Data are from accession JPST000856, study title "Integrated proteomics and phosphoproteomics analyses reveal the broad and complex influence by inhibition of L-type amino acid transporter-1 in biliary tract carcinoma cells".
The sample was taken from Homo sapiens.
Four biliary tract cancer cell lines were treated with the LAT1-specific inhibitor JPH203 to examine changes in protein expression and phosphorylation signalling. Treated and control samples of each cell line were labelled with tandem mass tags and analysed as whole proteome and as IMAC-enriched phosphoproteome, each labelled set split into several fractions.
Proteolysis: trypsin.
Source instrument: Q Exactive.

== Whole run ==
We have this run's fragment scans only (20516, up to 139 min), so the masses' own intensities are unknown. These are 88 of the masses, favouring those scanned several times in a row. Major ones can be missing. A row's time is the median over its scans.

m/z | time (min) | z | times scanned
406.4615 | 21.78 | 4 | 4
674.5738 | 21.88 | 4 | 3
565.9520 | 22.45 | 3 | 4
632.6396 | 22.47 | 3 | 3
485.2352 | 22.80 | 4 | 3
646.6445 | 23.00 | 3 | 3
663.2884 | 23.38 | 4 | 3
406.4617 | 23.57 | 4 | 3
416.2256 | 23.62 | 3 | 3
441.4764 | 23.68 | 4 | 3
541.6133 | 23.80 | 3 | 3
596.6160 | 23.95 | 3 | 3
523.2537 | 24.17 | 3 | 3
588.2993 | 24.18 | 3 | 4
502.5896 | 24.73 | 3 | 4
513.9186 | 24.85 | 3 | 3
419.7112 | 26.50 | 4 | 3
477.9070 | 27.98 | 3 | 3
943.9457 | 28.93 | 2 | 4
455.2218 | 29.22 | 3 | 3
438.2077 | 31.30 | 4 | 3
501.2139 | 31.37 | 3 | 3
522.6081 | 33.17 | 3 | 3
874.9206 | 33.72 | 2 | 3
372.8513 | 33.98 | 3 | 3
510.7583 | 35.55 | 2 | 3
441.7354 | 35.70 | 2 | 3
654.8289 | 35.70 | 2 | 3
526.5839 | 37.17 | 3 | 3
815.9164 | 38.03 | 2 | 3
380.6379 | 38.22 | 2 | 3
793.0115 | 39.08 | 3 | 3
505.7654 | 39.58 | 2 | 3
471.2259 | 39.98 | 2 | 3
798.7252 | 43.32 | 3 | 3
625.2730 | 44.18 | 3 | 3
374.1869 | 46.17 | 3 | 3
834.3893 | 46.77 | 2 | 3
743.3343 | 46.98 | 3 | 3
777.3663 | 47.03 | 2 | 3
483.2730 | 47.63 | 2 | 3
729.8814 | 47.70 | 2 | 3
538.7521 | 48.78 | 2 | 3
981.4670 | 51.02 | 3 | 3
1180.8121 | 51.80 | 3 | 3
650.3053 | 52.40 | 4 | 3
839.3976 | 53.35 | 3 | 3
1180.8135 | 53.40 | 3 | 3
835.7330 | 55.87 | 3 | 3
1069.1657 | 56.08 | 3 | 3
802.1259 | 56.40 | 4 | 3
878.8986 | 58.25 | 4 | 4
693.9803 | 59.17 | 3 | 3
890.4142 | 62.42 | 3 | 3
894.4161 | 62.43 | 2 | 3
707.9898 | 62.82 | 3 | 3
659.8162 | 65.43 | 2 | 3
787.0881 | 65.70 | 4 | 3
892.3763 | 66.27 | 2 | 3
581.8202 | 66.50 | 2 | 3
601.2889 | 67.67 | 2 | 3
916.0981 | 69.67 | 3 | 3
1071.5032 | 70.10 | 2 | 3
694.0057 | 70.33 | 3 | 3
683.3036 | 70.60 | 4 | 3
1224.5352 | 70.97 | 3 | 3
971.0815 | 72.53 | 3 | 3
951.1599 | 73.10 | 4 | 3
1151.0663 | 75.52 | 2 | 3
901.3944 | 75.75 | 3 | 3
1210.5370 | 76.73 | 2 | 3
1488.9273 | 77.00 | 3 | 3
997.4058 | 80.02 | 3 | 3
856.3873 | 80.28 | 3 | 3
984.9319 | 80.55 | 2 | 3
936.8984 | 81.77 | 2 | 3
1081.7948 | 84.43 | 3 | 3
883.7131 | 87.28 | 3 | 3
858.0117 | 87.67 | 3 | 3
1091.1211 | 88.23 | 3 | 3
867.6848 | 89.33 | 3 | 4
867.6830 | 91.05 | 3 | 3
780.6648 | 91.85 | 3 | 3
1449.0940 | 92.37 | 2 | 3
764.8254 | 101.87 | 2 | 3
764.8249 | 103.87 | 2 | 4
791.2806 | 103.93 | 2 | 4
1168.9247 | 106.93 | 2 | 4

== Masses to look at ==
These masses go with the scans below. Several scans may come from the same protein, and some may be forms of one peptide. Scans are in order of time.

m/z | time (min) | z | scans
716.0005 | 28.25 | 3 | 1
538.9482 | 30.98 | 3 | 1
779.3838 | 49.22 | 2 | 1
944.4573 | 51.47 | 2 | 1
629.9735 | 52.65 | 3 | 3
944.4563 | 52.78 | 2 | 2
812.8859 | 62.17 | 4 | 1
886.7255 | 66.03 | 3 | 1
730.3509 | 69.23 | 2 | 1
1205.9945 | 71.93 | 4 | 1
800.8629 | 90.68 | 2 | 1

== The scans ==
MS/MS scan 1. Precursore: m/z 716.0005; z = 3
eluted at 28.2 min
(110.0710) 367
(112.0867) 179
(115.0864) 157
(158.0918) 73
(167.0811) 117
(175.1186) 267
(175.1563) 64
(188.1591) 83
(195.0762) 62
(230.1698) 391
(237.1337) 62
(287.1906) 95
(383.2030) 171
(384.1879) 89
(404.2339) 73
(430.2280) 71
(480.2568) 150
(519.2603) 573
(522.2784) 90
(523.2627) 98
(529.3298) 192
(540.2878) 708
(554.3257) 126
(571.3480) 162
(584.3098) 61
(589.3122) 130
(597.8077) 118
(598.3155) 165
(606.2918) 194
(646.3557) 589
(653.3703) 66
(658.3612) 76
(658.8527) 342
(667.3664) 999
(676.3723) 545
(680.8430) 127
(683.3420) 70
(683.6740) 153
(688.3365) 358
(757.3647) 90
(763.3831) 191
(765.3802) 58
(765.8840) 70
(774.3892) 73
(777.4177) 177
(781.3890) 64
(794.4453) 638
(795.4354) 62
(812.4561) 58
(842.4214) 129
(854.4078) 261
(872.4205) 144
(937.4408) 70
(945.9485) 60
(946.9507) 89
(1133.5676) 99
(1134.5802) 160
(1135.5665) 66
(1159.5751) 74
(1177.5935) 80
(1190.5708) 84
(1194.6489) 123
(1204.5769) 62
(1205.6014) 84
Assignment: (tmt)-SSDSPRPTHPS(ph)PQSSNR
Conf.: high
Other possibilities: none close
Peaks accounted for: immonium H 110.07, immonium R-NH3 112.09, y(1)-NH3+ 158.09, y(1)+ 175.12, intact tag 230.17, b(2)+ 404.23, b(6)++ 430.23, b(3)+ 519.26, b(9)++ 597.81, b(4)+ 606.29, b(11)-H3PO4++ 680.84, precursor-H3PO4+++ 683.34, precursor-H3PO4+++ iso1 683.67, y(6)+ 688.34, y(7)-H3PO4+ 757.36, y(14)-H3PO4++ 765.38, y(14)-H3PO4++ iso1 765.88, b(6)-NH3+ 842.42, y(8)-H3PO4+ 854.41

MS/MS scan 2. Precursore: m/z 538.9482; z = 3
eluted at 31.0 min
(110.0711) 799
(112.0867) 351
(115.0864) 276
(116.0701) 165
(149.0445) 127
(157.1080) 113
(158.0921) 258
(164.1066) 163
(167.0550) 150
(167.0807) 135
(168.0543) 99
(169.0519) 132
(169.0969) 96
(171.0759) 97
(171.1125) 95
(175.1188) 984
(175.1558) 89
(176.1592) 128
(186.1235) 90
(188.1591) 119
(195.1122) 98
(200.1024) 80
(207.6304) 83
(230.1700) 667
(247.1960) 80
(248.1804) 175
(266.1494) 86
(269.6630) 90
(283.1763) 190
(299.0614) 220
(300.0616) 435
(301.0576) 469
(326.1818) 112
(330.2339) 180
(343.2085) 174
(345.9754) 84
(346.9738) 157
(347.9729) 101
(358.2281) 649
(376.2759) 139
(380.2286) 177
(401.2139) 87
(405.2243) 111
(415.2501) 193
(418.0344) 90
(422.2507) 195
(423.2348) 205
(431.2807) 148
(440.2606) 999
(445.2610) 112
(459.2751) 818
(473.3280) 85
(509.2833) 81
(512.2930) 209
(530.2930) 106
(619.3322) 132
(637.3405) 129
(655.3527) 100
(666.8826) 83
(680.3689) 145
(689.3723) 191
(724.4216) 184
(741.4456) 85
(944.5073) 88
Assignment: (tmt)-QTPPARQS(ph)PPAR
Conf.: very high
Other possibilities: none close
Peaks accounted for: immonium R-NH3 112.09, y(1)-H2O+ 157.11, y(1)-NH3+ 158.09, y(1)+ 175.12, intact tag 230.17, int. PPA 266.15, y(3)-NH3+ 326.18, a(1)+ 330.23, y(3)+ 343.21, b(1)+ 358.23, y(4)-H2O+ 422.25, y(4)-NH3+ 423.23, a(2)+ 431.28, y(4)+ 440.26, b(2)+ 459.28, y(5)-H3PO4+ 509.28, y(6)-H3PO4+ 637.34, b(5)+ 724.42

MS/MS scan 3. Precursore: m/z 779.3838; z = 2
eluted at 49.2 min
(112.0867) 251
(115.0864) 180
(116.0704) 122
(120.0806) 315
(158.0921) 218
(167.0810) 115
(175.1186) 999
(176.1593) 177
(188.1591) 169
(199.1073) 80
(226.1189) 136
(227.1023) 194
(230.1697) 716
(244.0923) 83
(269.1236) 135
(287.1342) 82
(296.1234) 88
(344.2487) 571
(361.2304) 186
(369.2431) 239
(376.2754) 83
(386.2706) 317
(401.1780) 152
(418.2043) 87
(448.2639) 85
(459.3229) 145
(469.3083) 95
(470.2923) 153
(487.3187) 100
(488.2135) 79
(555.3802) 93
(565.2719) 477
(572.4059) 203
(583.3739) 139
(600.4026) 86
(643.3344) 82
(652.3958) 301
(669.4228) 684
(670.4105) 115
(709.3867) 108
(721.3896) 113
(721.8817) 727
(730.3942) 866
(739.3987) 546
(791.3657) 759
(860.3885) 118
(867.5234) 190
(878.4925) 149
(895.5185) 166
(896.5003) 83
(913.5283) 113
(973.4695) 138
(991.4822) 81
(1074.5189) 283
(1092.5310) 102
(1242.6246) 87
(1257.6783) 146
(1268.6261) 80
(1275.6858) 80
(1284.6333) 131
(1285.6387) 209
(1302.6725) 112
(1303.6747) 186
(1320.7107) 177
Assignment: (tmt)-RTLS(ph)PEFNER
Conf.: very high
Other possibilities: none close
Peaks accounted for: immonium R-NH3 112.09, immonium F 120.08, y(1)-NH3+ 158.09, y(1)+ 175.12, int. PE-CO 199.11, int. PE 227.10, intact tag 230.17, int. NE 244.09, y(2)-NH3+ 287.13, b(1)+ 386.27, y(3)-NH3+ 401.18, y(3)+ 418.20, b(6)-H3PO4++ 448.26, a(2)+ 459.32, b(2)-H2O+ 469.31, b(2)-NH3+ 470.29, b(2)+ 487.32, int. PEFN 488.21, y(4)+ 565.27, a(3)+ 572.41, b(3)-NH3+ 583.37, b(3)+ 600.40, b(9)-H3PO4++ 643.33, b(4)-H3PO4+ 669.42, precursor-H3PO4++ 730.39, y(6)+ 791.37, y(7)-H3PO4+ 860.39, b(6)-H3PO4+ 895.52, y(8)-H3PO4+ 973.47, y(9)-H3PO4+ 1074.52

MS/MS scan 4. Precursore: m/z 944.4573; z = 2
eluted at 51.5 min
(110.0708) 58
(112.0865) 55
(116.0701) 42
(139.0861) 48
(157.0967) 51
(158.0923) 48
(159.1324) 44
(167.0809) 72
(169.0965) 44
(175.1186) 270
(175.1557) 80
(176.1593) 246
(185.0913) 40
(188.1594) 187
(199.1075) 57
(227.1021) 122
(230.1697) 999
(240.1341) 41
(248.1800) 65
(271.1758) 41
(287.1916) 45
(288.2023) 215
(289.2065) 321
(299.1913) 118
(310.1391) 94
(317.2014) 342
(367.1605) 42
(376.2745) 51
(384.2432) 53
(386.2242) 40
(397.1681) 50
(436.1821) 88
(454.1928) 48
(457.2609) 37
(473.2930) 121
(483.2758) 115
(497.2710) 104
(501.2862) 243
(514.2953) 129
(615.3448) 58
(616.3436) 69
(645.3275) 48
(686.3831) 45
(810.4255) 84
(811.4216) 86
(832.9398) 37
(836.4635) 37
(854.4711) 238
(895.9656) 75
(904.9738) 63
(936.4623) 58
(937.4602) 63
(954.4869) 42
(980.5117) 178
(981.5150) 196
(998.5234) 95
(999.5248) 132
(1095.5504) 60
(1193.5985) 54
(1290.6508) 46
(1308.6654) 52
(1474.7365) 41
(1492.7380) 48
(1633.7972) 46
Assignment: (tmt)-SPSPPDGS(ph)PAATPEIR
Conf.: very high
Other possibilities: none close
Peaks accounted for: immonium R-NH3 112.09, int. PS-CO 157.10, y(1)-NH3+ 158.09, int. PS-H2O 167.08, int. PA 169.10, y(1)+ 175.12, int. PS 185.09, int. TP 199.11, int. PE 227.10, intact tag 230.17, int. PAA 240.13, y(2)-NH3+ 271.18, y(2)+ 288.20, a(1)+ 289.21, int. PPD 310.14, b(1)+ 317.20, int. PPDG 367.16, int. SPPD 397.17, a(3)+ 473.29, b(3)-H2O+ 483.28, y(4)-NH3+ 497.27, b(3)+ 501.29, y(4)+ 514.30, y(5)+ 615.34, y(13)-H3PO4++ 645.33, y(6)+ 686.38, b(6)+ 810.43, b(6)+ iso1 811.42, y(8)-H2O+ 836.46, y(8)+ 854.47, b(8)-H3PO4+ 936.46, b(8)-H3PO4+ iso1 937.46, y(10)-H3PO4+ 980.51, y(10)-H3PO4+ iso1 981.52, y(11)-H3PO4+ 1095.55

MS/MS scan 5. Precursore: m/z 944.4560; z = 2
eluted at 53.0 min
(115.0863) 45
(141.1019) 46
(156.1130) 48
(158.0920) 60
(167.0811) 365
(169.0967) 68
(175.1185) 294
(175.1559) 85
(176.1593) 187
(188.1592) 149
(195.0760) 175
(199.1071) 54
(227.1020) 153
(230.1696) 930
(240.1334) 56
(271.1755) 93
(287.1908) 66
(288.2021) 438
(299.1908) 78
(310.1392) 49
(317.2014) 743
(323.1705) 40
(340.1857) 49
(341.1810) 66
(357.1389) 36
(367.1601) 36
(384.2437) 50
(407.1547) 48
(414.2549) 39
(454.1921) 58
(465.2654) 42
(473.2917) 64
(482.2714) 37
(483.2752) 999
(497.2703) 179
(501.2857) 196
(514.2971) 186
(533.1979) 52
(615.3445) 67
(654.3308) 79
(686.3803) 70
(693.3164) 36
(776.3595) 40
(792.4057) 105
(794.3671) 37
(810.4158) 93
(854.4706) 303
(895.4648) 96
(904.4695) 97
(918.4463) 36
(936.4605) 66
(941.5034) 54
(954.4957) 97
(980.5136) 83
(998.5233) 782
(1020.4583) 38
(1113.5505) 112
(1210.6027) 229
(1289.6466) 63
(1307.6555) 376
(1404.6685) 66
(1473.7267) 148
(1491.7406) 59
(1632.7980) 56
The same precursor as scan 4, but 2 min later. A modification may sit on another residue here, which would move the fragments between the two sites. The peaks in common include scan 4's b(1)+, y(1)+, y(2)+, y(4)+, y(5)+, y(6)+ and y(8)+.
Assignment: (tmt)-SPS(ph)PPDGSPAATPEIR
Conf.: very high
Other possibilities: none close
Peaks accounted for: int. PA-CO 141.10, y(1)-NH3+ 158.09, int. PA 169.10, y(1)+ 175.12, int. TP 199.11, int. PE 227.10, intact tag 230.17, int. PAA 240.13, y(2)-NH3+ 271.18, y(2)+ 288.20, int. PPD 310.14, b(1)+ 317.20, int. PEI 340.19, int. PAAT 341.18, int. PDGS 357.14, int. PPDG 367.16, b(2)+ 414.25, int. PPDGS 454.19, b(3)-H3PO4+ 483.28, y(4)-NH3+ 497.27, y(4)+ 514.30, y(5)+ 615.34, y(13)++ 654.33, y(6)+ 686.38, b(6)-H3PO4+ 792.41, y(8)+ 854.47, precursor-H3PO4++ 895.46, b(8)-H3PO4+ 936.46, y(9)+ 941.50, y(10)-H2O+ 980.51, y(10)+ 998.52, y(11)+ 1113.55, y(12)+ 1210.60, y(13)-H2O+ 1289.65, y(13)+ 1307.66, y(15)-H3PO4+ 1473.73

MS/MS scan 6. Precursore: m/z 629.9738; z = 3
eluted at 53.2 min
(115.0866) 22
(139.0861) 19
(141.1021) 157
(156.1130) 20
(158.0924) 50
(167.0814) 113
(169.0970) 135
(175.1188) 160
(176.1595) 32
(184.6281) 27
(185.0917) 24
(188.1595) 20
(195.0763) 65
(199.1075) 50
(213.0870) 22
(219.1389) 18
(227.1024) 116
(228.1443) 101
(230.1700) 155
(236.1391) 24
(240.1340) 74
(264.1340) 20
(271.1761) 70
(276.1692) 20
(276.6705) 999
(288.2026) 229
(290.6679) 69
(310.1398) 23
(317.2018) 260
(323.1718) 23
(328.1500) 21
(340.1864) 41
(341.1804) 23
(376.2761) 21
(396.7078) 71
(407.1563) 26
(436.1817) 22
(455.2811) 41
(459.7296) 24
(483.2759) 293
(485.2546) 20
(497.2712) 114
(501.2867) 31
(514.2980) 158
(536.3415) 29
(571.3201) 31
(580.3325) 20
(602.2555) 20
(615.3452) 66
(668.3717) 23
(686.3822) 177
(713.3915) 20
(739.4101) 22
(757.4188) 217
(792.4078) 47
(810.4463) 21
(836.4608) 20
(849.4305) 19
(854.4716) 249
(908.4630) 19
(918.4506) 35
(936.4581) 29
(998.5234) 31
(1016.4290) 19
The same neutral mass as scan 4, in a different charge state, but 2 min later. A modification may sit on another residue here, which would move the fragments between the two sites. Recurring here: that scan's b(1)+, y(1)+, y(2)+, y(4)+, y(5)+, y(6)+ and y(8)+.
Assignment: (tmt)-SPS(ph)PPDGSPAATPEIR
Conf.: very high
Other possibilities: none close
Peaks accounted for: int. PA-CO 141.10, y(1)-NH3+ 158.09, int. SP-H2O 167.08, int. PA 169.10, y(1)+ 175.12, int. SP 185.09, int. TP 199.11, int. PD 213.09, int. PE 227.10, intact tag 230.17, int. PAA 240.13, y(2)-NH3+ 271.18, y(2)+ 288.20, int. PPD 310.14, b(1)+ 317.20, int. TPE 328.15, int. PEI 340.19, int. PAAT 341.18, b(3)-H3PO4+ 483.28, y(4)-NH3+ 497.27, y(4)+ 514.30, b(4)-H3PO4+ 580.33, y(5)+ 615.35, y(6)-H2O+ 668.37, y(6)+ 686.38, y(7)-H2O+ 739.41, y(7)+ 757.42, b(6)-H3PO4+ 792.41, y(8)-H2O+ 836.46, b(7)-H3PO4+ 849.43, y(8)+ 854.47, b(8)-H3PO4+ 936.46, y(10)+ 998.52, b(8)-H2O+ 1016.43

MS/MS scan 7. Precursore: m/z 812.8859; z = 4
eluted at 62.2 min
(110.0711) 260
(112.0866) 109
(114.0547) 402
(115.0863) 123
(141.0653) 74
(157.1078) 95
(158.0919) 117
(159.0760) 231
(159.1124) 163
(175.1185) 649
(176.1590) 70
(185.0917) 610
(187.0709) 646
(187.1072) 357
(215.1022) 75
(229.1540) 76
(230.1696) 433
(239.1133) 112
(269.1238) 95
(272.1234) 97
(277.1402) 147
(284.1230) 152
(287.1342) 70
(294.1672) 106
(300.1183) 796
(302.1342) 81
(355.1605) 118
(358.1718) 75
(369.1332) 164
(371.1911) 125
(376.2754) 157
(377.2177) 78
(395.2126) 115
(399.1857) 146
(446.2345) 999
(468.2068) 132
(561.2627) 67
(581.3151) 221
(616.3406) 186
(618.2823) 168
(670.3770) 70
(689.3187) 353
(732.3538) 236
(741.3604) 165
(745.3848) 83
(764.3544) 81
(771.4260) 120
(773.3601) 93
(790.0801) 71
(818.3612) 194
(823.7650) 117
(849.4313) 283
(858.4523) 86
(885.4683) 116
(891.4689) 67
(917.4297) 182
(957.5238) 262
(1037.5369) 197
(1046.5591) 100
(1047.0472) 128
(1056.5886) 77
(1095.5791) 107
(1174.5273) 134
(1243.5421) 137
Assignment: (ac)-AADVSVTHRPPLS(ph)PK(tmt)S(ph)GAEVEAGDAAER
Conf.: low
Other possibilities: (ac)-AADVS(ph)VTHRPPLSPK(tmt)S(ph)GAEVEAGDAAER - very low; (ac)-AADVS(ph)VTHRPPLS(ph)PK(tmt)SGAEVEAGDAAER - very low; (ac)-AADVSVT(ph)HRPPLSPK(tmt)S(ph)GAEVEAGDAAER - very low
Same sequence; the site is what is uncertain.
Fragments explained for the first candidate: immonium H 110.07, immonium R-NH3 112.09, b(1)+ 114.05, y(1)-H2O+ 157.11, y(1)-NH3+ 158.09, int. AD-CO 159.08, int. VS-CO 159.11, y(1)+ 175.12, b(2)+ 185.09, int. AD 187.07, int. VS 187.11, int. DV 215.10, intact tag 230.17, int. TH 239.11, a(3)+ 272.12, int. DVS-H2O 284.12, y(2)-NH3+ 287.13, int. HR 294.17, b(3)+ 300.12, int. DVS 302.13, y(3)-NH3+ 358.17, a(4)+ 371.19, int. THR 395.21, b(4)+ 399.19, y(4)+ 446.23, b(5)-H2O+ 468.21, y(5)+ 561.26, y(6)+ 618.28, y(7)+ 689.32, y(8)+ 818.36, y(15)-H3PO4++ 849.43, y(9)+ 917.43, y(12)+ 1174.53, y(13)-H3PO4+ 1243.54

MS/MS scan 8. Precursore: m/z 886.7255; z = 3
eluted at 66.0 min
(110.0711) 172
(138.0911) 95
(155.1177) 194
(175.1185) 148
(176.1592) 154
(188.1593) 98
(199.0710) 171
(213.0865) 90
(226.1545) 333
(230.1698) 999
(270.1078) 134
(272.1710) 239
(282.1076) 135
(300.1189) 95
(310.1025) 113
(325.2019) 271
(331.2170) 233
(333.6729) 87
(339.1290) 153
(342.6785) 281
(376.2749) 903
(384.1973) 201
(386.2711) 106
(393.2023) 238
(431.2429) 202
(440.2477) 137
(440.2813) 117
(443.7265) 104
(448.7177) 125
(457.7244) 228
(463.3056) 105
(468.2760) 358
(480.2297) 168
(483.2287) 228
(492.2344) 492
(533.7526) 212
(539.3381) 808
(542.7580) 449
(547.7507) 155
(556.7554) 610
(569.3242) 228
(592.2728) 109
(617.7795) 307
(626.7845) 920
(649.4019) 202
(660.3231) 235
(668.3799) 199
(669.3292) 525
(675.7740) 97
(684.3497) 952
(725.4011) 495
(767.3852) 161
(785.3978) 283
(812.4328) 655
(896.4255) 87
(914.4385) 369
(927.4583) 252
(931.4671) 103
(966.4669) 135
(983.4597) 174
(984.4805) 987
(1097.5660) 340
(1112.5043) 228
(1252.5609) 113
Assignment: (tmt)-THTDTES(ph)EAS(ph)ILGDSGEYK(tmt)
Conf.: very high
Other possibilities: none close
Peaks accounted for: immonium H 110.07, intact tag 230.17, b(1)+ 331.22, b(4)-H2O++ 333.67, b(4)++ 342.68, y(1)+ 376.27, b(5)-H2O++ 384.20, b(5)++ 393.20, a(2)+ 440.28, b(6)-H2O++ 448.72, b(6)++ 457.72, b(2)+ 468.28, b(7)-H3PO4++ 492.23, y(2)+ 539.34, b(8)-H3PO4++ 556.76, b(3)+ 569.32, b(9)-H3PO4++ 592.27, y(3)+ 668.38, b(10)-H3PO4++ 675.77, b(4)+ 684.35, y(4)+ 725.40, b(5)-H2O+ 767.39, b(5)+ 785.40, y(5)+ 812.43, b(6)-H2O+ 896.43, b(6)+ 914.44, y(6)+ 927.46, y(7)-H2O+ 966.47, b(7)-H3PO4+ 983.46, y(7)+ 984.48, y(8)+ 1097.57, b(8)-H3PO4+ 1112.50

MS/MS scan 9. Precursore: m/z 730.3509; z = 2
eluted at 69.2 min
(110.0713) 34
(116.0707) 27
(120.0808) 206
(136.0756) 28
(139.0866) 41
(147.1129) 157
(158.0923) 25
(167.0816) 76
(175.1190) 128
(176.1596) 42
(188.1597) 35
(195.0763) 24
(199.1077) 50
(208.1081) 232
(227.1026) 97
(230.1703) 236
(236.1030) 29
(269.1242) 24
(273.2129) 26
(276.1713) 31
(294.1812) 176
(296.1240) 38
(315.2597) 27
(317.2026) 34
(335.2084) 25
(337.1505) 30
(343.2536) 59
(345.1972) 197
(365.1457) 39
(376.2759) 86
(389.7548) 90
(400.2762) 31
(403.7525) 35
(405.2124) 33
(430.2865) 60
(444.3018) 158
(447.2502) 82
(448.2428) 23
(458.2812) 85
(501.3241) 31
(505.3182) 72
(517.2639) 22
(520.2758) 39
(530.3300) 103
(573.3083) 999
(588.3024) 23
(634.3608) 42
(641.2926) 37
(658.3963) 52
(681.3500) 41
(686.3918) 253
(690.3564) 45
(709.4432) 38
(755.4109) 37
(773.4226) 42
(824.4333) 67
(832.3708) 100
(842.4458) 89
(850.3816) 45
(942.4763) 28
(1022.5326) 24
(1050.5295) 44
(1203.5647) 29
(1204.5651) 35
Assignment: no confident match

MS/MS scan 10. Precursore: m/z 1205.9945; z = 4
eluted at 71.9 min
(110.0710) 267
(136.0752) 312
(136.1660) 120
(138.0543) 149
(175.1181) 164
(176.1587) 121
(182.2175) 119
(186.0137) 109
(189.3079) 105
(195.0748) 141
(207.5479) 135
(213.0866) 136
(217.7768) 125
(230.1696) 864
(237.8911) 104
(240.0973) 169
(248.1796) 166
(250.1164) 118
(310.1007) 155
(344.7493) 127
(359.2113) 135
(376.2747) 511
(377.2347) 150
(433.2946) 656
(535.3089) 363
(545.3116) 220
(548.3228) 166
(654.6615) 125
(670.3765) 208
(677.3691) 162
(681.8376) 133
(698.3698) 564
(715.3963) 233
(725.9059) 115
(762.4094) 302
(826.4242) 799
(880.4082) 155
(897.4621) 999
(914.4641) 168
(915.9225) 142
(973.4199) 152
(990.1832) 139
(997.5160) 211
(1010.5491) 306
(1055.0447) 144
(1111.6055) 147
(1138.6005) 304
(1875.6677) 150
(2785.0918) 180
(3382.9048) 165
Assignment: no reliable match

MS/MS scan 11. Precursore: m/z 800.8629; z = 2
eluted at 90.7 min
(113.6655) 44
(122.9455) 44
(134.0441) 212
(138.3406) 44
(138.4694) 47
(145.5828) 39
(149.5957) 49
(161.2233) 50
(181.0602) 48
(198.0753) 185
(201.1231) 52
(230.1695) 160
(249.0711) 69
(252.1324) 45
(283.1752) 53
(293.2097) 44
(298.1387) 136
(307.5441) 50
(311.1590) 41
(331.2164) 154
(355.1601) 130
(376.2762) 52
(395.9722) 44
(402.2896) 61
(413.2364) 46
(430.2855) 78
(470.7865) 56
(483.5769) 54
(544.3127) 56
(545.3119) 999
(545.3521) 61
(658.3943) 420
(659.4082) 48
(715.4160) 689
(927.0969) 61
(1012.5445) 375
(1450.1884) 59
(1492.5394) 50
Assignment: (tmt)-TVDLGIS(ph)DLEDD
Conf.: very high
Other possibilities: none close
Peaks accounted for: y(1)+ 134.04, intact tag 230.17, y(2)+ 249.07, b(1)+ 331.22, a(2)+ 402.29, b(2)+ 430.29, b(3)+ 545.31, b(4)+ 658.39, b(5)+ 715.42, b(8)-H3PO4+ 1012.54

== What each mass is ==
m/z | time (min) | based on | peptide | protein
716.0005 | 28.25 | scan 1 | (tmt)-SSDSPRPTHPS(ph)PQSSNR | CAMSAP2
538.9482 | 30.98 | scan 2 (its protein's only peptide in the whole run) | (tmt)-QTPPARQS(ph)PPAR | MAGED1 (rests on one peptide)
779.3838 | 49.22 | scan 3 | (tmt)-RTLS(ph)PEFNER | ESYT1
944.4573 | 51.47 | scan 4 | (tmt)-SPSPPDGS(ph)PAATPEIR | BIN1
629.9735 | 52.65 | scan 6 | (tmt)-SPS(ph)PPDGSPAATPEIR | BIN1
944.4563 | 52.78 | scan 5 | (tmt)-SPS(ph)PPDGSPAATPEIR | BIN1
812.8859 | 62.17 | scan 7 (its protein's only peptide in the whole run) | (ac)-AADVSVTHRPPLS(ph)PK(tmt)S(ph)GAEVEAGDAAER (site uncertain) | RAVER1 (or a close relative) (rests on one peptide)
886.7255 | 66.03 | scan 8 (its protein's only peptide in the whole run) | (tmt)-THTDTES(ph)EAS(ph)ILGDSGEYK(tmt) | PTRH2 (rests on one peptide)
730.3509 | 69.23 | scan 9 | not assigned | -
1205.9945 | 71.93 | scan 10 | not assigned | -
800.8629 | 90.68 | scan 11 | (tmt)-TVDLGIS(ph)DLEDD | DDX55